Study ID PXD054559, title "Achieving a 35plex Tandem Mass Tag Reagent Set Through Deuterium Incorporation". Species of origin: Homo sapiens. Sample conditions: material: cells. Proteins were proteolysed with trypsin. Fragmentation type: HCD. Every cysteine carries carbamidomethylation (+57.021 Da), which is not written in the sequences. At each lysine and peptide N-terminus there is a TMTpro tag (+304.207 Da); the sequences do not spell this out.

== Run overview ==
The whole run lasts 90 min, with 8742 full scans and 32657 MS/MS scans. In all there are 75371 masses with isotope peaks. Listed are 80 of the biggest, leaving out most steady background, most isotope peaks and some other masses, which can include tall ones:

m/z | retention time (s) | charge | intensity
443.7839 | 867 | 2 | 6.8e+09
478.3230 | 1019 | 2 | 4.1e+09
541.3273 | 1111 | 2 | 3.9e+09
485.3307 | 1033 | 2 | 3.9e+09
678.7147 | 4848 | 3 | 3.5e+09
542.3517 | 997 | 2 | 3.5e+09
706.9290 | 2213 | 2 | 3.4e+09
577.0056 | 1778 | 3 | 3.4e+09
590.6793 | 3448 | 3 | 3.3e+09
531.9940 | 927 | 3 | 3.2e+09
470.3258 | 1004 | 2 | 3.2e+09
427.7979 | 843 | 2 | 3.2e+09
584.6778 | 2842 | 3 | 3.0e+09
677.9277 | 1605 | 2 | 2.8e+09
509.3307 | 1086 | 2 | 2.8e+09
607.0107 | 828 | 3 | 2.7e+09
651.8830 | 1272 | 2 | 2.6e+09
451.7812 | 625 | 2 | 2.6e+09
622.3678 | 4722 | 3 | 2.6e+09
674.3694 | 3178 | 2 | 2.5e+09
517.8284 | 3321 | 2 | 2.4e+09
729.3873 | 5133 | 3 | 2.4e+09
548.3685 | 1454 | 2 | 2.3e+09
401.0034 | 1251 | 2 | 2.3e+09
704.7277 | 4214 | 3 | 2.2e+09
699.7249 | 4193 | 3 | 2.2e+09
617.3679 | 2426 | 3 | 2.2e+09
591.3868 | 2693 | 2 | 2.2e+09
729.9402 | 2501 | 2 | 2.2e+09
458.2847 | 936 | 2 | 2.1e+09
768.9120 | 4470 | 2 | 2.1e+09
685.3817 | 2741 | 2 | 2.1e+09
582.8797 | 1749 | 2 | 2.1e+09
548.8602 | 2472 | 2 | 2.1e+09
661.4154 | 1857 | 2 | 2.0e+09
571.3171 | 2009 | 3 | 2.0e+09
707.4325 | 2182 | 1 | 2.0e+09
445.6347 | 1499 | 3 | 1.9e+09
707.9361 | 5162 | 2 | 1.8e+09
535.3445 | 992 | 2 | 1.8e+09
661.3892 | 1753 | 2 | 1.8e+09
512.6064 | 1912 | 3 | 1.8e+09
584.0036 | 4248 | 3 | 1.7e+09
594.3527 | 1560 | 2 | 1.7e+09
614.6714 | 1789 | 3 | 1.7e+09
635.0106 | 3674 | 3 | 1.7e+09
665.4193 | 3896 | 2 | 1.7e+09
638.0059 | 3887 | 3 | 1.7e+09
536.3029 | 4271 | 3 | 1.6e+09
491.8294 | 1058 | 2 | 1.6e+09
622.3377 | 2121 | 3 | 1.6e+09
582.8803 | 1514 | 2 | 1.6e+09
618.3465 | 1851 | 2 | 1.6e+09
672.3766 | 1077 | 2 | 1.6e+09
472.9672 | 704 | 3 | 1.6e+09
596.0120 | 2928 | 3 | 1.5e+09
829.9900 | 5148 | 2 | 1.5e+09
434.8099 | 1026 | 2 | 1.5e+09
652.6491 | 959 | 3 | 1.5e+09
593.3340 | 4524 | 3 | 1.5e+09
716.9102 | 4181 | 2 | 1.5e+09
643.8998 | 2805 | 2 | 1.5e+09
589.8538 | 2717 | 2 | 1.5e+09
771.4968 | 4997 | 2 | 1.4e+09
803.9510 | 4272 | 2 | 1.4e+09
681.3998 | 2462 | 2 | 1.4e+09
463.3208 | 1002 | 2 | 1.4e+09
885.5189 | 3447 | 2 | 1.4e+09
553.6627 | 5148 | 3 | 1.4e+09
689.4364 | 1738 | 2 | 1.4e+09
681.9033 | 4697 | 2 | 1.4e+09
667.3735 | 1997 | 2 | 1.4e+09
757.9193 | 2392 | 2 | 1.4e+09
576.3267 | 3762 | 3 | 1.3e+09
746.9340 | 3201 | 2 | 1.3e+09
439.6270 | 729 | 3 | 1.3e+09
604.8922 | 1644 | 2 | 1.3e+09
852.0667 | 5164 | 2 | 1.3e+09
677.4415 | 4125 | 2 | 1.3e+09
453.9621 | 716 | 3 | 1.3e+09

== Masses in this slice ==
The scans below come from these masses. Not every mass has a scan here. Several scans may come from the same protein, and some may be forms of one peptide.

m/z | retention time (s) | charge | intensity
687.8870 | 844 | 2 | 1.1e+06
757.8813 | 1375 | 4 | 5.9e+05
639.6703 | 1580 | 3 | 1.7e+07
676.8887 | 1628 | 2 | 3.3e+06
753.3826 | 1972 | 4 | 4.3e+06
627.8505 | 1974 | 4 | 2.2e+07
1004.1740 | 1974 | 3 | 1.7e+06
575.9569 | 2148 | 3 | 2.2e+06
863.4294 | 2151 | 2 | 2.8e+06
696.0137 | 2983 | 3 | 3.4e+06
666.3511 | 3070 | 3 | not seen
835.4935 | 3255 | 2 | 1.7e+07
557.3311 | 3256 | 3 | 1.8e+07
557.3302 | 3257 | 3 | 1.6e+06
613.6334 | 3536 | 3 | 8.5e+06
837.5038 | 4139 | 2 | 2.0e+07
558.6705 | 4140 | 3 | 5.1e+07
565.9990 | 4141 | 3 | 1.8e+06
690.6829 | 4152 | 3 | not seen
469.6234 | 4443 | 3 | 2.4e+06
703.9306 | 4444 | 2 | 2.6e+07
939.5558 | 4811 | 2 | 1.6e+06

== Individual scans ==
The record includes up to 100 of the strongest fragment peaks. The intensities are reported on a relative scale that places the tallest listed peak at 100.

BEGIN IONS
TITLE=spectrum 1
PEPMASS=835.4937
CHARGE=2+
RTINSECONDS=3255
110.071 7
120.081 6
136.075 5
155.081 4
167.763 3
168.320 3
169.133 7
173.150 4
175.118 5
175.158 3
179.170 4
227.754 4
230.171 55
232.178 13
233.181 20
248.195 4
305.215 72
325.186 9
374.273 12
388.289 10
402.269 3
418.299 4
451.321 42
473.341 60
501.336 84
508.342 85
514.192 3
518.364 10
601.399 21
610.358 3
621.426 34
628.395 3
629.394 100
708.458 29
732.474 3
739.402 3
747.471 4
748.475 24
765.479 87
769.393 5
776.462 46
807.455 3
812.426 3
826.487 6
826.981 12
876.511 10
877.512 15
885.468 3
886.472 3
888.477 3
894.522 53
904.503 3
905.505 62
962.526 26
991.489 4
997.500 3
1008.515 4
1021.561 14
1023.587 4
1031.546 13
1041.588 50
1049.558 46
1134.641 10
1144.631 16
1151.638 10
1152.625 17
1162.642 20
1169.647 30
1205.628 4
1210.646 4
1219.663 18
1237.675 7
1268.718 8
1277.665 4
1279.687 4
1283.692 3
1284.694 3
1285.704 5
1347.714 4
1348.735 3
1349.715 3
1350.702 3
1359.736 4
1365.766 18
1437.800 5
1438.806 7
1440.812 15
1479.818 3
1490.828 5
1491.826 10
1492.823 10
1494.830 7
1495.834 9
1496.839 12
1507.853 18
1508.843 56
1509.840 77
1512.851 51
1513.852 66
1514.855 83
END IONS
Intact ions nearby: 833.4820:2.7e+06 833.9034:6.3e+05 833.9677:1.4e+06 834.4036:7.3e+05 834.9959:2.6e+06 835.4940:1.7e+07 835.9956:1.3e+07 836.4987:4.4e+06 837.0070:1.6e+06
Best match: PVQFEGSLGK (99%)
Protein: Protein PAT1 homolog 1 (PATL1, Q86TB9)
Fragment matches:
ion	m/z
b3+	629.39
y5+	765.48
y2+	508.34
b2+	501.34
cleaved tag	305.22
b5+	905.51
a2+	473.34
y6+	894.52
y7+	1041.59
b7+	1049.56
b4+	776.46
y1+	451.32
y3+	621.43
y8+	1169.65
y4+	708.46
b6+	962.53
a3+	601.40
b8+	1162.64
b9+	1219.66
y8-NH3+	1152.63
b8-H2O+	1144.63
a5+	877.51
a7+	1021.56
b7-H2O+	1031.55
a1+	374.27
precursor-NH3++	826.98
a8+	1134.64
y8-H2O+	1151.64
y6-H2O+	876.51
y9+	1268.72
precursor-H2O++	826.49
imm. F	120.08
y5-H2O+	747.47
y7-H2O+	1023.59
b5-NH3+	888.48
b1+	402.27

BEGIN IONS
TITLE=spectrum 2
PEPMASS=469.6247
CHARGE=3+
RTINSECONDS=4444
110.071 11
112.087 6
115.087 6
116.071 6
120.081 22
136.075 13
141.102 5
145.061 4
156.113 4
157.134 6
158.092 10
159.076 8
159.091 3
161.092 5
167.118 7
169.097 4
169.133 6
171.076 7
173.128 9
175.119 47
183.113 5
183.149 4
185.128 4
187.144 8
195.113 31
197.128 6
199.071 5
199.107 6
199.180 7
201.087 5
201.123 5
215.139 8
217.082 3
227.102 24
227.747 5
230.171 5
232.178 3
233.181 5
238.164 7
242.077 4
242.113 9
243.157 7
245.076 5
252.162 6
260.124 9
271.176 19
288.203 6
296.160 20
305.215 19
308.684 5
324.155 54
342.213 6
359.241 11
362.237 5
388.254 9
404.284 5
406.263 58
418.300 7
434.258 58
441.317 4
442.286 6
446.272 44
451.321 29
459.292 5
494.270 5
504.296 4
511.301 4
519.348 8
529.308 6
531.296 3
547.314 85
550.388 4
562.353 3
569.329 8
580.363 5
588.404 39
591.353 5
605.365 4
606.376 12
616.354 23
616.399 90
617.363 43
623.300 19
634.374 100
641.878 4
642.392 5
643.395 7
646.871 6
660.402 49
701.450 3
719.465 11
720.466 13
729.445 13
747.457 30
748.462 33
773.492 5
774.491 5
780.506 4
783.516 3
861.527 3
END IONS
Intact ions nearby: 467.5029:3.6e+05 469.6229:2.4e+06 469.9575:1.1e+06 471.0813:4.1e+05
Best match: EISIITSALR (99%)
Protein: Integrator complex subunit 10 (INTS10, Q9NVR2)
Fragment matches:
ion	m/z
b3+	634.37
y5+	547.31
b1+	434.26
a1+	406.26
y6+	660.40
y1+	175.12
y4+	446.27
b4+	747.46
y2-NH3+	271.18
cleaved tag	305.22
b4-H2O+	729.45
a3+	606.38
a4+	719.47
y3+	359.24
y1-NH3+	158.09
internal TSA-H2O	242.11
internal TSA	260.12
internal IS-CO	173.13
internal IT-CO	187.14
internal SA	159.08
a2+	519.35
internal IT	215.14
internal IT-H2O	197.13
internal AL-CO	157.13
y2+	288.20
y3-NH3+	342.21
y5-H2O+	529.31
imm. R-NH3	112.09
y7+ iso1	774.49
y7+	773.49
internal IS-H2O	183.11
y6-H2O+	642.39
internal IS	201.12
internal AL	185.13

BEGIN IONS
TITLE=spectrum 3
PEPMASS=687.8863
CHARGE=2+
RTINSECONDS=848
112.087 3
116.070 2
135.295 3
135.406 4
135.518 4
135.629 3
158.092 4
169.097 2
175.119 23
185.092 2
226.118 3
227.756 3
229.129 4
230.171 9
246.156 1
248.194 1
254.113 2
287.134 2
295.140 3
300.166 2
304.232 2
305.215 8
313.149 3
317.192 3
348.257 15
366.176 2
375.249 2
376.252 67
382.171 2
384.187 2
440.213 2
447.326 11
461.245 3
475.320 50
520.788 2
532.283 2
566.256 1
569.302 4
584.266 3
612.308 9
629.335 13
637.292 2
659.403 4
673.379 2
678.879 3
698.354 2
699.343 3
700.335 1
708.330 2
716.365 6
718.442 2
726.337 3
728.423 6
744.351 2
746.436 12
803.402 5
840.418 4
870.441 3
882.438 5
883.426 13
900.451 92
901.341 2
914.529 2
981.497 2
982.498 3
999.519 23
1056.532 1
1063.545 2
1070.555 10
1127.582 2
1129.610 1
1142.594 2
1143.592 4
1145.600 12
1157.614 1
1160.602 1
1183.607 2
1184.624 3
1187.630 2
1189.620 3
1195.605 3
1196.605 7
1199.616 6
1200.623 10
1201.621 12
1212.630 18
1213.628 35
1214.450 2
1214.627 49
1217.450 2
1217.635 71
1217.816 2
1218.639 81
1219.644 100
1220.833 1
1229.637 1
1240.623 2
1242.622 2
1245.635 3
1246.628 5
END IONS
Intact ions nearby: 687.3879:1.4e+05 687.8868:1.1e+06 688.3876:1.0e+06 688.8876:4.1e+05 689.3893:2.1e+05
Best match: AVPSSPAGSAAR (99%)
Protein: Coiled-coil domain-containing protein 117 (CCDC117, Q8IWD4)
Fragment matches:
ion	m/z
y10+	900.45
b1+	376.25
b2+	475.32
y1+	175.12
y11+	999.52
a1+	348.26
y7+	629.34
y10-NH3+	883.43
b5+	746.44
a2+	447.33
y7-NH3+	612.31
cleaved tag	305.22
b5-H2O+	728.42
y8+	716.37
y9+	803.40
y10-H2O+	882.44
y2-NH3+	229.13
y1-NH3+	158.09
b4+	659.40
y11-NH3+	982.50
y8-NH3+	699.34
internal PAG	226.12
y5+	461.25
imm. R-NH3	112.09
internal SPAG	313.15
precursor-H2O++	678.88
y3+	317.19
internal PSSPA	440.21
internal PA	169.10
internal PAGSA	384.19
y8-H2O+	698.35
y6+	532.28
b7+	914.53
internal PS	185.09
y3-NH3+	300.17
internal AGSA	287.13
a5+	718.44
b10+	1129.61
y2+	246.16

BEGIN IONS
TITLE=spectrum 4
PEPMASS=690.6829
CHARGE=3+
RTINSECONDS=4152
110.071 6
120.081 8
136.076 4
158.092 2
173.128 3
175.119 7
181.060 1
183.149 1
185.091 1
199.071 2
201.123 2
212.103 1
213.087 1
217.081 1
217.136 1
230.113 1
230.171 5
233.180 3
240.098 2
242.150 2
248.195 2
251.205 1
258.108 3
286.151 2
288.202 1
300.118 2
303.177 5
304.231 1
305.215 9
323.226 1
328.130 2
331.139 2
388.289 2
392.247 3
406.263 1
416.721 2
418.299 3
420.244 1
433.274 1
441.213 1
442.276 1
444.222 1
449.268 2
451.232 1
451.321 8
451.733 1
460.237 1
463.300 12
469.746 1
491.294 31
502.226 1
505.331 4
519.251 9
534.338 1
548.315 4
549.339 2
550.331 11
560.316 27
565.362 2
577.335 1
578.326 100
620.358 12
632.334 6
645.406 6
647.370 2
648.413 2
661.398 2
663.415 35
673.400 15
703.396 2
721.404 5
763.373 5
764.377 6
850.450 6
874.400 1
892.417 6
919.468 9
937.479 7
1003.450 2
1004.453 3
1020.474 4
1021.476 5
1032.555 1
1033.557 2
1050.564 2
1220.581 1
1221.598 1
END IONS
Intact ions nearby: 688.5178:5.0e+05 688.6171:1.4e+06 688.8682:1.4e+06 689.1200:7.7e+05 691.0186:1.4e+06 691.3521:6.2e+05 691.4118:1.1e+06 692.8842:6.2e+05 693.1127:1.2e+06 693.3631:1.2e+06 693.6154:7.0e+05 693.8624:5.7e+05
Best match: SLDTESLQEMISEQR (99%)
Protein: E3 ubiquitin-protein ligase LRSAM1 (LRSAM1, Q6UWE0)
Fragment matches:
ion	m/z
b3+	620.36
b6-H2O+	919.47
cleaved tag	305.22
y4+	519.25
y1+	175.12
b6+	937.48
y7+	892.42
y5+	632.33
b5+	850.45
y6+	763.37
y2+	303.18
b4+	721.40
b2+	505.33
y8+	1020.47
b1+	392.25
y8-NH3+ iso1	1004.45
y8-NH3+	1003.45
b4-H2O+	703.40
y2-NH3+	286.15
b7+	1050.56
y1-NH3+	158.09
b7-H2O+ iso1	1033.56
b7-H2O+	1032.56
y4-NH3+	502.23
y7-H2O+	874.40
y10+	1220.58

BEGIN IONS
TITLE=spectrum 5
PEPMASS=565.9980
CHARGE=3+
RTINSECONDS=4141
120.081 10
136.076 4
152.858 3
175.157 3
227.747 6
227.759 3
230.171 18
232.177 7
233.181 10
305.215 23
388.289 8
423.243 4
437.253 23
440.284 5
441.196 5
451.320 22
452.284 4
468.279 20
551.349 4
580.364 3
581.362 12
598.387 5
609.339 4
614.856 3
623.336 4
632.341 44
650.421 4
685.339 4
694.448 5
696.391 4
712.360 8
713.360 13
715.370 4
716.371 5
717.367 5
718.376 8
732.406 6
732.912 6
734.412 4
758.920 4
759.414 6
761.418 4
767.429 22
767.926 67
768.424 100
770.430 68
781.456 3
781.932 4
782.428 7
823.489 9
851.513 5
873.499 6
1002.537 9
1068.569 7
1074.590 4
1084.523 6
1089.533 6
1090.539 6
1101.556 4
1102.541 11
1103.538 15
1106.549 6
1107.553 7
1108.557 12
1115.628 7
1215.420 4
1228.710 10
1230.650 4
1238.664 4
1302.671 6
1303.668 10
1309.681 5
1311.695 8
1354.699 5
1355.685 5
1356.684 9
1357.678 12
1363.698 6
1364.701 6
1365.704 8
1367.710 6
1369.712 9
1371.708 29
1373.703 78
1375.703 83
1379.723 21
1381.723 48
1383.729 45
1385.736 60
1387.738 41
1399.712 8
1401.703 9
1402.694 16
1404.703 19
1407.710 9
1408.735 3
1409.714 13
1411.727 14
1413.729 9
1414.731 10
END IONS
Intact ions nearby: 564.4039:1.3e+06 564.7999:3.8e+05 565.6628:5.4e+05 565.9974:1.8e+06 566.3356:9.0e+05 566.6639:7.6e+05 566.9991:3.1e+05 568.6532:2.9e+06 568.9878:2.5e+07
Best match: YIIEGLTEK + a sodium ion in place of a proton (+21.982 Da) (site open) (35%)
Protein: Integrator complex subunit 10 (INTS10, Q9NVR2), if the peptide is right
Fragment matches:
ion	m/z
cleaved tag	305.22
y5++	437.25
y1+	451.32
b1+	468.28
b2+	581.36
y8+	1228.71
b4+	823.49
y6+	1002.54
y7+	1115.63
y5+	873.50
b3+	694.45
a1+	440.28
imm. Y	136.08
y8++	614.86

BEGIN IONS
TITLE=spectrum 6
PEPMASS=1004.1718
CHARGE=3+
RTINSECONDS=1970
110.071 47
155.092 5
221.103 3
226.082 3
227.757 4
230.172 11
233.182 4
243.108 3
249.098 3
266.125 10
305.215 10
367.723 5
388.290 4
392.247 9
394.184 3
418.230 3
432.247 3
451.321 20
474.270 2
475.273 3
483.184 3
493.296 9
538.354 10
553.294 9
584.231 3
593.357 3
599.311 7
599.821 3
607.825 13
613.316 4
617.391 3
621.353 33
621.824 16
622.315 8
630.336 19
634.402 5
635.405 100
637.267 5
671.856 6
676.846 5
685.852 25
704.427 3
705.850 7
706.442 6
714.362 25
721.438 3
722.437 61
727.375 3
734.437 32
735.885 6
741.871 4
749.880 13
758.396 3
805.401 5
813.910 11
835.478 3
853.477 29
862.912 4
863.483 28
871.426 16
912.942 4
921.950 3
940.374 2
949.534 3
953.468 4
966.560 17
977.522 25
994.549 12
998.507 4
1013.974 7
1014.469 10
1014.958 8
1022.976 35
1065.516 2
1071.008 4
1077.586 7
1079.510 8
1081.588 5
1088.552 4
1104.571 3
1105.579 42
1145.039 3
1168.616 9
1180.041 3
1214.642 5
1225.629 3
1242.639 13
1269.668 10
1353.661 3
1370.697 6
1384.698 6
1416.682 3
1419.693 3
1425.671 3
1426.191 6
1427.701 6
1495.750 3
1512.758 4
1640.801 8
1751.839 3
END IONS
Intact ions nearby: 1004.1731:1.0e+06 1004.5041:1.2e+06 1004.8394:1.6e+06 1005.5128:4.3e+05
Best match: STQIENQHQGAQDTSDLMSPSK (99%)
Protein: Integrator complex subunit 10 (INTS10, Q9NVR2)
Fragment matches:
ion	m/z
y3+	635.41
y4+	722.44
imm. H	110.07
b7+	1105.58
b16++	1022.98
b3+	621.35
b4+	734.44
y5+	853.48
b5+	863.48
b6+	977.52
b9++	685.85
b10++	714.36
y1+	451.32
y6+	966.56
b8++	621.82
b13++	871.43
b8+	1242.64
b11++	749.88
b12++	813.91
internal QH	266.13
y2+	538.35
b16-NH3++	1014.47
y9+	1269.67
cleaved tag	305.22
b2+	493.30
b1+	392.25
y8+	1168.62
y13+	1640.80
b10-NH3++	705.85
a7+	1077.59
b16-H2O++	1013.97
a4+	706.44
y10+	1384.70
b9+	1370.70
b9-H2O++	676.85
y7+	1081.59
a8+	1214.64
b12-NH3++	805.40
b8-NH3++	613.32
b7-NH3+	1088.55
b14-H2O++	912.94
b17-NH3++	1071.01
y15++	953.47
y11+	1512.76
b13-NH3++	862.91
y6-NH3+	949.53
internal QHQ	394.18
a3+	593.36
y14-NH3+	1751.84
b18++	1145.04
b14++	921.95
y6-NH3++	475.27
b9-NH3+	1353.66
internal NQ	243.11
b19-NH3++	1180.04
y3-H2O+	617.39
y4-H2O+	704.43
y17-H2O++	1065.52

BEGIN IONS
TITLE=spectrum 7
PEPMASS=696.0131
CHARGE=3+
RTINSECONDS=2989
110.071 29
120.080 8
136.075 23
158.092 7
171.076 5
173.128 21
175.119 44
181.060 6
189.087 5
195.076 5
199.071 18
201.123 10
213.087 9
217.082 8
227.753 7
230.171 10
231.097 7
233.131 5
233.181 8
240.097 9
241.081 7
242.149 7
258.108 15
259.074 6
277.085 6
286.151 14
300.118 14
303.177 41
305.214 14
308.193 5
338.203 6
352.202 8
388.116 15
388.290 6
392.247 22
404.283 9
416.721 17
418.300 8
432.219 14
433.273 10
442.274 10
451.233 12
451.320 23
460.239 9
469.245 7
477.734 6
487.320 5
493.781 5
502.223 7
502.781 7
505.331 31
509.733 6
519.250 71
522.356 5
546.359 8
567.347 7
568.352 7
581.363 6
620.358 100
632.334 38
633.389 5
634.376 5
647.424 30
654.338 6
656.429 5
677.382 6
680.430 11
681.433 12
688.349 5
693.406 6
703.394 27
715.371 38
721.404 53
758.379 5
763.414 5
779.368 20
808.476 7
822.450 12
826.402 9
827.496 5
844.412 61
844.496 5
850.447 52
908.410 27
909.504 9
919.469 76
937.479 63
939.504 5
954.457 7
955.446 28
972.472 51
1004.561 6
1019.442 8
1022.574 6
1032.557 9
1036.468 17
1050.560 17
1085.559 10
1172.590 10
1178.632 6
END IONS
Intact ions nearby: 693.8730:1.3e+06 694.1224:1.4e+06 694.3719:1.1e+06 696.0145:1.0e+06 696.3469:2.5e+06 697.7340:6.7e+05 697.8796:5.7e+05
Compared with scan 4, the neutral mass is about 15.99 Da heavier. Recurring here: scan 4's b4+, b5+, b6+, b7+, y1+, y2+, y4+ and y5+. Shifted by that mass: scan 4's y6+ to 779.37, y7+ to 908.41, y8+ to 1036.47.
Best match: SLDTESLQEM(ox)ISEQR (99%)
Protein: E3 ubiquitin-protein ligase LRSAM1 (LRSAM1, Q6UWE0)
Fragment matches:
ion	m/z
b3+	620.36
b6-H2O+	919.47
y4+	519.25
b6+	937.48
y7-CH4SO+	844.41
b4+	721.40
b5+	850.45
y8-CH4SO+	972.47
y1+	175.12
y2+	303.18
y6-CH4SO+	715.37
y5+	632.33
b2+	505.33
y7+	908.41
b4-H2O+	703.39
b1+	392.25
internal SL-CO	173.13
y6+	779.37
internal DT-H2O	199.07
y8+	1036.47
b7+	1050.56
internal QE	258.11
y3+	432.22
y2-NH3+	286.15
cleaved tag	305.21
a5+	822.45
y10-CH4SO+	1172.59
y9-CH4SO+	1085.56
internal SL	201.12
internal TE-H2O	213.09
b7-H2O+	1032.56
internal QE-H2O	240.10
internal DT	217.08
y8-NH3+	1019.44
y1-NH3+	158.09
internal TE	231.10
internal LQ	242.15
y4-NH3+	502.22
b8+	1178.63
y8-H2O++	509.73
internal EM(ox)-H2O	259.07
internal EM(ox)	277.09
a7+	1022.57
a4+	693.41
b2-H2O+	487.32
internal DT-CO	189.09

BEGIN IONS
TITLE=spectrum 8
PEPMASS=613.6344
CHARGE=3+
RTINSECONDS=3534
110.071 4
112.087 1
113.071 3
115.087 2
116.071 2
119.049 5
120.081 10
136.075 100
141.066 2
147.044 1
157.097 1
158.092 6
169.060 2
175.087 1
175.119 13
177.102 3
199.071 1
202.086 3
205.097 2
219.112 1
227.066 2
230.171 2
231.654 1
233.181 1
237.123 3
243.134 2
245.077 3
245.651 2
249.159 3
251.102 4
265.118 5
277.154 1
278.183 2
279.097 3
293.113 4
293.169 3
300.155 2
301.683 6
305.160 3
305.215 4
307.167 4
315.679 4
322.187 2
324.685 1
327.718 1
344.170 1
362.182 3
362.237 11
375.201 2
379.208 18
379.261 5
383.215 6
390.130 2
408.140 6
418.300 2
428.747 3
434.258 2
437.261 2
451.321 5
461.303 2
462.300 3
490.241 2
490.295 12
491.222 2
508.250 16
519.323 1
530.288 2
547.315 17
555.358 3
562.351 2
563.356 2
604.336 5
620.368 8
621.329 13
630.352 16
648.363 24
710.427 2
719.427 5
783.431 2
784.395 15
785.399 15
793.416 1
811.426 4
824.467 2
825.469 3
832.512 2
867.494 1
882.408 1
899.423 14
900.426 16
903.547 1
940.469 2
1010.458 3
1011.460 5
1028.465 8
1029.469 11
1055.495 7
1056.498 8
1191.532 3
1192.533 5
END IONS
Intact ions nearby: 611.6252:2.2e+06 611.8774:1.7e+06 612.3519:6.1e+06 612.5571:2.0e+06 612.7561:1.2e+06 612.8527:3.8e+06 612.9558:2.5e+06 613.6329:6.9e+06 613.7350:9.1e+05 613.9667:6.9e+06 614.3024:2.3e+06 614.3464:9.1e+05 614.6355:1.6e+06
Best match: GQGTYEDYLEGFR (99%)
Protein: Myosin light chain 6B (MYL6B, P14649)
Fragment matches:
ion	m/z
imm. Y	136.08
b4+	648.36
y3+	379.21
b3+	547.32
y4+	508.25
b4-H2O+	630.35
y6+ iso1	785.40
y6+	784.40
y7+	899.42
y5+	621.33
y1+	175.12
b2+	490.30
b1+	362.24
imm. F	120.08
b7+ iso1	1056.50
a4+	620.37
y8+	1028.47
b7+	1055.50
internal YED	408.14
y1-NH3+	158.09
internal TY	265.12
internal DY-CO	251.10
b5+	811.43
cleaved tag	305.22
internal YE	293.11
y3-NH3+	362.18
a2+	462.30
y8-H2O+	1010.46
internal TY-CO	237.12
internal YL-CO	249.16
internal GF-CO	177.10
internal ED	245.08
y9+	1191.53
internal DY	279.10
y2-NH3+	305.16
a5+	783.43
internal LE	243.13
b3-NH3+	530.29
y4-H2O+	490.24
y2+	322.19
internal LEG	300.16
internal GF	205.10
internal ED-H2O	227.07
b6+	940.47
y4-NH3+	491.22
internal YED-H2O	390.13
imm. R-NH3	112.09
internal YL	277.15
b5-H2O+	793.42
a3+	519.32

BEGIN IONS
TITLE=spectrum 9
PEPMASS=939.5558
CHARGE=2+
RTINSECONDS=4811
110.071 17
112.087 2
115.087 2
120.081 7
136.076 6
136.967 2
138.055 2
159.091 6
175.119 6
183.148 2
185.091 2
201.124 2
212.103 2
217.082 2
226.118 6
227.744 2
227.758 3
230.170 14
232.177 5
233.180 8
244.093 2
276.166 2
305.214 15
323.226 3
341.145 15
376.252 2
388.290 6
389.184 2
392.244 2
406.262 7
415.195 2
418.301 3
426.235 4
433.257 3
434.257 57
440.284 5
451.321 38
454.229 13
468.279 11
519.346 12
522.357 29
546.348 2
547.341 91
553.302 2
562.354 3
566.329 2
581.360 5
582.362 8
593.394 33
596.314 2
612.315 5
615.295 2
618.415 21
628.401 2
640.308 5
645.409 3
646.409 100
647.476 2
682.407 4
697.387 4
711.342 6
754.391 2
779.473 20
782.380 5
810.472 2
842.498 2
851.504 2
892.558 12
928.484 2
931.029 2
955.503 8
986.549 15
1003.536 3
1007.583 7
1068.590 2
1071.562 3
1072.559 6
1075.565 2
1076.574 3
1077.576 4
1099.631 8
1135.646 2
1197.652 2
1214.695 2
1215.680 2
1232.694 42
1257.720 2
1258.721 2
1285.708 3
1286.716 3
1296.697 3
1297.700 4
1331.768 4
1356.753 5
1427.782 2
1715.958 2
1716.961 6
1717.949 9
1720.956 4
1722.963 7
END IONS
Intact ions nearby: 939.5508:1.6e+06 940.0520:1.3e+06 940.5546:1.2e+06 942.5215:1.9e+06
Best match: ELVPQDLWAAK (99%)
Protein: Integrator complex subunit 10 (INTS10, Q9NVR2)
Fragment matches:
ion	m/z
b3+	646.41
b2+	547.34
b1+	434.26
y8+	1232.69
y1+	451.32
y3+	593.39
y2+	522.36
a3+	618.42
y4+	779.47
cleaved tag	305.21
internal PQD	341.15
b6+	986.55
internal PQDL	454.23
y5+	892.56
a2+	519.35
b7+	1099.63
y6+	1007.58
a1+	406.26
imm. W	159.09
internal PQDLWA	711.34
internal PQ	226.12
internal PQDLW	640.31
b9+	1356.75
y9+	1331.77
b8+ iso1	1286.72
b8+	1285.71
b10+	1427.78
y8-H2O+	1214.70
a8+ iso1	1258.72
y7+	1135.65
internal DLW	415.20
a8+	1257.72
y8-NH3+	1215.68
internal QD	244.09
b3-H2O+	628.40

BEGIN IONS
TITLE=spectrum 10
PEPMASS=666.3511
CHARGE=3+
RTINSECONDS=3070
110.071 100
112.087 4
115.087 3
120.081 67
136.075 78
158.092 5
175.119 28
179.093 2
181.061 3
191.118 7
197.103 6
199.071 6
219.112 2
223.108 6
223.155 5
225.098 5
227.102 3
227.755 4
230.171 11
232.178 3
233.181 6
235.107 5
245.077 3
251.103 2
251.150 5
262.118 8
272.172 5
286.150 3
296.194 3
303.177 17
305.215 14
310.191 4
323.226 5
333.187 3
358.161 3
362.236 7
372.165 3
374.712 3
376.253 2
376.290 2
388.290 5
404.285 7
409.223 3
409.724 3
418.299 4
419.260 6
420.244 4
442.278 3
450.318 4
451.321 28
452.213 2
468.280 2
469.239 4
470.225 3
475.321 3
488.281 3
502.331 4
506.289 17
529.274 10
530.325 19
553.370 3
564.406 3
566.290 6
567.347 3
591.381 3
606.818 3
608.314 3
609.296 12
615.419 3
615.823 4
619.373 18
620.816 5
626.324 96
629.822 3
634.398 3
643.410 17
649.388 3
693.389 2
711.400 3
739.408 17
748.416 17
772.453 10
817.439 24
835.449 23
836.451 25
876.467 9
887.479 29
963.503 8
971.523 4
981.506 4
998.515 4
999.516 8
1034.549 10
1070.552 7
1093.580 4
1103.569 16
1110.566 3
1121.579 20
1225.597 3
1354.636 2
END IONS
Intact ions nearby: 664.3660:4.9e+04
Best match: GPALEDFSHLPPEQR (99%)
Protein: Formin-binding protein 1-like (FNBP1L, Q5T0N5)
Fragment matches:
ion	m/z
imm. H	110.07
y5+	626.32
imm. F	120.08
b6+	887.48
y1+	175.12
b8+	1121.58
b3+	530.33
y2+	303.18
y6+	739.41
b4+	643.41
b8-H2O+	1103.57
cleaved tag	305.22
y5-NH3+	609.30
b5+	772.45
y4+	529.27
b7+	1034.55
y7+	876.47
y8+	963.50
b1+	362.24
internal SH-CO	197.10
internal HL	251.15
internal HL-CO	223.16
internal FS	235.11
internal SH	225.10
b9-H2O++	620.82
y1-NH3+	158.09
imm. R-NH3	112.09
a8+	1093.58
a3+	502.33
y2-NH3+	286.15
internal LED	358.16
internal ED	245.08
y10+	1225.60
y9+	1110.57
y5-H2O+	608.31
internal PE	227.10
internal FSH	372.17
b9++	629.82
internal PPEQ	452.21
y11+	1354.64

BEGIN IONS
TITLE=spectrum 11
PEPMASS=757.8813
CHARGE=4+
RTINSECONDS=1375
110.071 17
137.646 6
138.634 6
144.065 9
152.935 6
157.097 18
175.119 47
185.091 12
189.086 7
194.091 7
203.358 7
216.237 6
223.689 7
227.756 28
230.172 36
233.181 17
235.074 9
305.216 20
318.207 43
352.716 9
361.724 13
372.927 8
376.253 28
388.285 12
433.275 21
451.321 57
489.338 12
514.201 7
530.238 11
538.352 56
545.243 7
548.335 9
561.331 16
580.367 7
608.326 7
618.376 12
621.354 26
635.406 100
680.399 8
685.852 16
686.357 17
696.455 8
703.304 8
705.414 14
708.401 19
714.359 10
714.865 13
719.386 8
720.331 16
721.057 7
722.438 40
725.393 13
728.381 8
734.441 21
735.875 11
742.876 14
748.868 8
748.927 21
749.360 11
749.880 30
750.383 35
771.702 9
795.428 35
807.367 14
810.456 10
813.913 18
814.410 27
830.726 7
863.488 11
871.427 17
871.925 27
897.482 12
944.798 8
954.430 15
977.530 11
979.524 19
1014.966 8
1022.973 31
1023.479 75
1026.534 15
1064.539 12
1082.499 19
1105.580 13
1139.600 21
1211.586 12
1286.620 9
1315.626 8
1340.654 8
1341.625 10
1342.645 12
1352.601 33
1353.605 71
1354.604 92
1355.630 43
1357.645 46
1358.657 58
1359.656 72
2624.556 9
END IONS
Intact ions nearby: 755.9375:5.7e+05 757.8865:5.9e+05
Best match: STQIENQHQGAQDTSDLM(ox)SPSK selected as M+2 (99%)
Protein: Integrator complex subunit 10 (INTS10, Q9NVR2)
Fragment matches:
ion	m/z
y3+	635.41
b16++ iso1	1023.48
y1+	451.32
y2+	538.35
y3++	318.21
y4+	722.44
b11++ iso1	750.38
b16++	1022.97
b11++	749.88
b13++ iso1	871.93
b12++ iso1	814.41
b3+	621.35
b4+	734.44
cleaved tag	305.22
y17++	1082.50
b12++	813.91
b13++	871.43
imm. H	110.07
b9++ iso1	686.36
b9++	685.85
y4-NH3+	705.41
b7+	1105.58
b10++ iso1	714.87
y4++	361.72
y3-NH3+	618.38
b5+	863.49
b6+	977.53
b10++	714.36
y4-H2O++	352.72

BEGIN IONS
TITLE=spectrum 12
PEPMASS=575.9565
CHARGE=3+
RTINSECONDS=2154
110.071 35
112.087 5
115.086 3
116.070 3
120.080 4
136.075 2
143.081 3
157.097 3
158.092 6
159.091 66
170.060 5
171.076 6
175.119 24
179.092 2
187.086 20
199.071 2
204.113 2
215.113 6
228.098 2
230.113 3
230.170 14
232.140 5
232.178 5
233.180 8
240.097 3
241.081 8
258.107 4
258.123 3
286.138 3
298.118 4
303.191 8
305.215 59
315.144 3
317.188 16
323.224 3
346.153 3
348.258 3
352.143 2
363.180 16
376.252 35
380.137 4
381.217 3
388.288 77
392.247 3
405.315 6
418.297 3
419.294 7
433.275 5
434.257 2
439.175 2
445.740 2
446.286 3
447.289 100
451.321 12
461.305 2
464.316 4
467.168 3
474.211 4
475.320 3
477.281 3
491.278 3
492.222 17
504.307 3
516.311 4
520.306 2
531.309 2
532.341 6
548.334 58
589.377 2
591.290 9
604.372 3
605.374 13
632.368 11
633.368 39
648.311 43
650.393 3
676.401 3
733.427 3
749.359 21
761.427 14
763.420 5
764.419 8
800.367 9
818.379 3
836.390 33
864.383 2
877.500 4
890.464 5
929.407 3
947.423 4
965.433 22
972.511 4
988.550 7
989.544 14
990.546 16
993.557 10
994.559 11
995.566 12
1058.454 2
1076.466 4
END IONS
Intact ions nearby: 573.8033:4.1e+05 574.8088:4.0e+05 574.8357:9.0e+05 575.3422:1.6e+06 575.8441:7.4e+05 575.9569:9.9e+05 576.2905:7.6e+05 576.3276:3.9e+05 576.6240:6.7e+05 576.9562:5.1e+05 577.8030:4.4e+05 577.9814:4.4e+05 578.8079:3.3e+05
Best match: AAWQESTGVEMGR (99%)
Protein: Insulin receptor substrate 1 (IRS1, P35568)
Fragment matches:
ion	m/z
b2+	447.29
imm. W	159.09
cleaved tag	305.22
y6+	648.31
b3+	633.37
b1+	376.25
y8+	836.39
y1+	175.12
y9+	965.43
y7+	749.36
y4+	492.22
y3+	363.18
b4+	761.43
a3+	605.37
y5+	591.29
a2+	419.29
y1-NH3+	158.09
y2-NH3+	215.11
y2+	232.14
b5+	890.46
imm. R-NH3	112.09
internal QE	258.11
y9-H2O+	947.42
y10-NH3+	1076.47
y4-H2O+	474.21
internal QE-CO	230.11
y3-NH3+	346.15
a1+	348.26
internal GV	157.10
internal WQ	315.14
a4+	733.43
internal GVE	286.14
y8-H2O+	818.38
internal QE-H2O	240.10
internal AW	258.12

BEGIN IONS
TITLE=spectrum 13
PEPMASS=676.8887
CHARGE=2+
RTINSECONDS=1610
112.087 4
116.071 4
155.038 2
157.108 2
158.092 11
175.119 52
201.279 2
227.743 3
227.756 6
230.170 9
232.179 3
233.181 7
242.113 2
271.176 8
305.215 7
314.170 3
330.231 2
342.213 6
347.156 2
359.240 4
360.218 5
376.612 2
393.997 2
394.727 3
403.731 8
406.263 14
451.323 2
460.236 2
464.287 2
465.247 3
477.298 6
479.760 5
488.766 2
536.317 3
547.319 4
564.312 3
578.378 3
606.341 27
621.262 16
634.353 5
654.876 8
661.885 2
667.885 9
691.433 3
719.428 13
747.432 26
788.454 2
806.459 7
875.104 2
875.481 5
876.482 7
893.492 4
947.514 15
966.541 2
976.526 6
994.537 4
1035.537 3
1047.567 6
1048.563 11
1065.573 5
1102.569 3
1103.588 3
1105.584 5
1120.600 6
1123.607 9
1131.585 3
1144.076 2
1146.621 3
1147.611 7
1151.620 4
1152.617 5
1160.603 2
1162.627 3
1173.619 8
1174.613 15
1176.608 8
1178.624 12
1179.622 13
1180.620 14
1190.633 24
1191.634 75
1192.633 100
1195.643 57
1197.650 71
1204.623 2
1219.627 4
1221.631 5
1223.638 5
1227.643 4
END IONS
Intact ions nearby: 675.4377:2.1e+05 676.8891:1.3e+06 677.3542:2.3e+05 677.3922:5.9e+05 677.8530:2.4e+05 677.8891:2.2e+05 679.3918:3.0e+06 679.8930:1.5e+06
Best match: TAEISSTALR (99%)
Protein: Inositol hexakisphosphate and diphosphoinositol-pentakisphosphate kinase 2 (PPIP5K2, O43314)
Fragment matches:
ion	m/z
y1+	175.12
b3+	606.34
y7+	747.43
y9+	947.51
b1+	406.26
b4+	719.43
y1-NH3+	158.09
precursor-H2O++	667.89
y2-NH3+	271.18
cleaved tag	305.22
y8+	876.48
b5+	806.46
y3-NH3+	342.21
b7-H2O+	976.53
b8-H2O+	1047.57
b2+	477.30
y6+	634.35
b8+	1065.57
b6-H2O+	875.48
y5+	547.32
b7+	994.54
y3+	359.24
b6+	893.49
imm. R-NH3	112.09
internal AEI	314.17
a4+	691.43
y1-H2O+	157.11
a7+	966.54
internal SSTA	347.16
b5-H2O+	788.45

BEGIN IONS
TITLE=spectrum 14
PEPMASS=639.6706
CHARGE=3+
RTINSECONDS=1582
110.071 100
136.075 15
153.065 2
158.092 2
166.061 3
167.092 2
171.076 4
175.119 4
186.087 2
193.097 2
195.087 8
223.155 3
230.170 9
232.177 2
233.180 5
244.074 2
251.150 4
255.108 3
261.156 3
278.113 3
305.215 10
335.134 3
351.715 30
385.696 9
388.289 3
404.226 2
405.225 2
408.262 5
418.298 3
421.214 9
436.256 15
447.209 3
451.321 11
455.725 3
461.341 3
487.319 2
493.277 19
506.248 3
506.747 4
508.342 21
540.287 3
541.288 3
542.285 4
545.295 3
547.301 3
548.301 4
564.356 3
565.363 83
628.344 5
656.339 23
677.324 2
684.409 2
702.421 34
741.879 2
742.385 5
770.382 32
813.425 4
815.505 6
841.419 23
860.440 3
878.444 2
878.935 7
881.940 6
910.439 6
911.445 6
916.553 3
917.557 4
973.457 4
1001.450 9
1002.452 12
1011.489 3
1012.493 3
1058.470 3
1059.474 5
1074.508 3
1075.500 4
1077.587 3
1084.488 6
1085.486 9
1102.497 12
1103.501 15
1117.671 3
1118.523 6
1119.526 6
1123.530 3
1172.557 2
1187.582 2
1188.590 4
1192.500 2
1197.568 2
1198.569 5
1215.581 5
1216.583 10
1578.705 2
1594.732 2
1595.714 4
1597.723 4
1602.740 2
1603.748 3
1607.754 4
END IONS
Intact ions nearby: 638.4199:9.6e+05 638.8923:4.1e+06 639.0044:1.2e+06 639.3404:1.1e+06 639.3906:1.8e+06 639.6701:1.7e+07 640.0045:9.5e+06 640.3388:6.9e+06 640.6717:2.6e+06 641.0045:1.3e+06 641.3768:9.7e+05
Best match: MGYNACTLHGGK (99%)
Protein: Probable ATP-dependent RNA helicase DDX23 (DDX23, Q9BUQ8)
Fragment matches:
ion	m/z
imm. H	110.07
y3+	565.36
y4+	702.42
b4+	770.38
y4++	351.72
b5+	841.42
b3+	656.34
y2+	508.34
b2+	493.28
b7+ iso1	1103.50
imm. Y	136.08
b1+	436.26
b7+	1102.50
y1+	451.32
cleaved tag	305.22
b6+	1001.45
internal HG	195.09
b7-H2O+	1084.49
y5+	815.51
a3+	628.34
b8+	1215.58
a4+	742.39
a5+	813.43
a6+	973.46
internal LH	251.15
y6+ iso1	917.56
internal GYN	335.13
y6+	916.55
internal YN	278.11
internal LH-CO	223.16
a7+	1074.51
b8-H2O+	1197.57
internal NA	186.09
a8+	1187.58
y4-H2O+	684.41
internal NA-CO	158.09
internal HG-CO	167.09

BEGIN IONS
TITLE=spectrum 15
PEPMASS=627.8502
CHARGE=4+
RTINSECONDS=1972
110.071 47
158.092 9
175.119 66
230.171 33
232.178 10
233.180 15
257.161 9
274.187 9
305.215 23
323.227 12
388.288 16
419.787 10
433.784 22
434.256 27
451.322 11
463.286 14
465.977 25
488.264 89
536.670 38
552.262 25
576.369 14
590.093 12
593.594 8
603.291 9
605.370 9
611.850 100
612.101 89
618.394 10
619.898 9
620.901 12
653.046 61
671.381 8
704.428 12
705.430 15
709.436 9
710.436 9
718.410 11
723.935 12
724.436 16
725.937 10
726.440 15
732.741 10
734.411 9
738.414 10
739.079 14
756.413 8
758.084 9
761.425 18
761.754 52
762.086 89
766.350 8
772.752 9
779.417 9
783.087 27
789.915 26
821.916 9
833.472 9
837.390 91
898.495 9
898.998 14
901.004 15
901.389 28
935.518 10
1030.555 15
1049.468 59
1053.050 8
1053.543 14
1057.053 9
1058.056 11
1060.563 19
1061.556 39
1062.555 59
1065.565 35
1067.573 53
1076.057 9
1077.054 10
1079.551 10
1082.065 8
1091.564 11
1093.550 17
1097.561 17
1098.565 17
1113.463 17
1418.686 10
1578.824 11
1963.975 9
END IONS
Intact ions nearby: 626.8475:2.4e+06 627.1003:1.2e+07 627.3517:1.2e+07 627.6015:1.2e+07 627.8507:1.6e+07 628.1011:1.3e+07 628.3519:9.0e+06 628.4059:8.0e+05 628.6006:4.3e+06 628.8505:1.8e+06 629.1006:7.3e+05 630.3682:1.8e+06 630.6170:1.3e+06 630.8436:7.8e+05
Best match: EKPKPDAYDM(ox)MVR (55%) or EKPKPDAYDMM(ox)VR (40%)
Too few site-determining ions to place the modification firmly.
Protein: Nucleolar protein 14 (NOP14, P78316)
Fragment matches for the leading candidate:
ion	m/z
precursor-CH4SO++++	611.85
y7-CH4SO+	837.39
precursor-CH4SO++++ iso1	612.10
y4-CH4SO+	488.26
y1+	175.12
b9+++	653.05
y9-CH4SO+	1049.47
b6+++	536.67
y7+	901.39
b1+	434.26
y11-CH4SO++	789.92
y4+	552.26
b4+++	465.98
cleaved tag	305.22
b2++	433.78
y9+	1113.46
y11-CH4SO+	1578.82
y2+	274.19
y2-NH3+	257.16
y5-CH4SO+	603.29
y1-NH3+	158.09
y11++	821.92
y6-CH4SO+	766.35

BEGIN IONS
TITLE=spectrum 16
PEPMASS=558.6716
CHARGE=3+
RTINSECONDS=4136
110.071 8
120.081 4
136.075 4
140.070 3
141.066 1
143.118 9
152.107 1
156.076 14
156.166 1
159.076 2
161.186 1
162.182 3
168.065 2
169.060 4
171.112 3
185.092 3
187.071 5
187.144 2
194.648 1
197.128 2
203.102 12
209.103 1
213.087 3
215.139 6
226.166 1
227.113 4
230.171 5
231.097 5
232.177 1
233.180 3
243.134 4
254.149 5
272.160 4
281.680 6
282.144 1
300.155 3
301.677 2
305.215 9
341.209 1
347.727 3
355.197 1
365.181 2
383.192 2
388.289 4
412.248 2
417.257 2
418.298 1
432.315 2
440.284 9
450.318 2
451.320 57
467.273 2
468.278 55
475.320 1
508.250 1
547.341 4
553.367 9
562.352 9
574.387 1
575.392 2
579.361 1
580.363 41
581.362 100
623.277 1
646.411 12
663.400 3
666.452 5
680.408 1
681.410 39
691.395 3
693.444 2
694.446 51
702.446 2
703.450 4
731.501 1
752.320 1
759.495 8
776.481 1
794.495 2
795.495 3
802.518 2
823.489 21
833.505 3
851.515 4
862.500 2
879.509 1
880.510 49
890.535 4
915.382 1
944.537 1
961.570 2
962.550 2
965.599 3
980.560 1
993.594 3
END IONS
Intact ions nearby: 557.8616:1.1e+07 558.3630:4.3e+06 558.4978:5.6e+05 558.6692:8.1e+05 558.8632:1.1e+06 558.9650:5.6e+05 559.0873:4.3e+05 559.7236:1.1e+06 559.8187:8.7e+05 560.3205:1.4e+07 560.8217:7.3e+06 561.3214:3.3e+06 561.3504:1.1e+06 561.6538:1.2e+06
Best match: YIIEGLTEK (99%)
Protein: Integrator complex subunit 10 (INTS10, Q9NVR2)
Fragment matches:
ion	m/z
b2+	581.36
y1+	451.32
b1+	468.28
b3+	694.45
b5+	880.51
y2+	580.36
y3+	681.41
b4+	823.49
internal TE-CO	203.10
a2+	553.37
y2-H2O+	562.35
internal GL-CO	143.12
a1+	440.28
cleaved tag	305.22
internal LT	215.14
y2-H2O++	281.68
internal TE	231.10
internal GLT-H2O	254.15
a3+	666.45
internal EG	187.07
internal IE	243.13
y5+	851.52
imm. Y	136.08
internal GLT	272.16
internal EG-H2O	169.06
y5-H2O+	833.51
a4+	795.50
internal IEG	300.16
b6+	993.59
y3-H2O+	663.40
internal TE-H2O	213.09
internal GL	171.11
a6+	965.60
internal LT-H2O	197.13
y6-H2O+	962.55
internal LT-CO	187.14
y4+	794.50
b5-H2O+	862.50
internal EG-CO	159.08
y5-H2O++	417.26
y1++	226.17
y3++	341.21
y6+	980.56
y4-H2O+	776.48
internal IEG-H2O	282.14
Probably co-isolated: IEVLYEDEGFR/3 at m/z 558.63, with y4+ 508.25, b2+ 547.34, y5+ 623.28, b3+ 646.41, y6+ 752.32, b4+ 759.50, y7+ 915.38

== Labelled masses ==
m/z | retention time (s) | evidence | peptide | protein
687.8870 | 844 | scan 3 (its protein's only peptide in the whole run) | AVPSSPAGSAAR | CCDC117 (rests on one peptide)
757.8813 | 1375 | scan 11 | STQIENQHQGAQDTSDLM(ox)SPSK selected as M+2 | INTS10
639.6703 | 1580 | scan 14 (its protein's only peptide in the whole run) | MGYNACTLHGGK | DDX23 (rests on one peptide)
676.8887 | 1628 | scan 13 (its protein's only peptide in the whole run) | TAEISSTALR | PPIP5K2 (rests on one peptide)
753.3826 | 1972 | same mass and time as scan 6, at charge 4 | STQIENQHQGAQDTSDLMSPSK | INTS10
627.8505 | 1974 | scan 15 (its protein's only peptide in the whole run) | EKPKPDAYDM(ox)MVR (site uncertain) | NOP14 (rests on one peptide)
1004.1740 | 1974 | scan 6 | STQIENQHQGAQDTSDLMSPSK | INTS10
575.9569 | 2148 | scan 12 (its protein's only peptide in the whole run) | AAWQESTGVEMGR | IRS1 (rests on one peptide)
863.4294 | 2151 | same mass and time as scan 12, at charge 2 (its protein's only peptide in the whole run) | AAWQESTGVEMGR | IRS1 (rests on one peptide)
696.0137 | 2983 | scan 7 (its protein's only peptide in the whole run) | SLDTESLQEM(ox)ISEQR | LRSAM1 (rests on one peptide)
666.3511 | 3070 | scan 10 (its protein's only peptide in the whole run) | GPALEDFSHLPPEQR | FNBP1L (rests on one peptide)
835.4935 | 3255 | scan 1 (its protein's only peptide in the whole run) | PVQFEGSLGK | PATL1 (rests on one peptide)
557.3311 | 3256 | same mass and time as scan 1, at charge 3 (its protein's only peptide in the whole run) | PVQFEGSLGK | PATL1 (rests on one peptide)
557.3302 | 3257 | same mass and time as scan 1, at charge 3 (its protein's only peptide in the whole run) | PVQFEGSLGK | PATL1 (rests on one peptide)
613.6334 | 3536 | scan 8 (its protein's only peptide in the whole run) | GQGTYEDYLEGFR | MYL6B (rests on one peptide)
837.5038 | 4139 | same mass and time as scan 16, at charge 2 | YIIEGLTEK | INTS10
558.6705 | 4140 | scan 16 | YIIEGLTEK | INTS10
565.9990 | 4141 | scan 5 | YIIEGLTEK and a sodium ion in place of a proton (+21.982 Da), position not fixed by the fragments (only a guess) | INTS10, if the peptide is right
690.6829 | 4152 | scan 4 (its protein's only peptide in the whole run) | SLDTESLQEMISEQR | LRSAM1 (rests on one peptide)
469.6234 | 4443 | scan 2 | EISIITSALR | INTS10
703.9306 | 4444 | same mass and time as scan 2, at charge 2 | EISIITSALR | INTS10
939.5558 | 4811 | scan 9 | ELVPQDLWAAK | INTS10

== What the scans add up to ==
- Scans 2, 6, 9, 11 and 16: 4 peptides of Integrator complex subunit 10 (INTS10, Q9NVR2). These scans cover residues 16-26, 79-88, 213-234 and 240-248 of its 710 residues. Scan 5 may belong here too.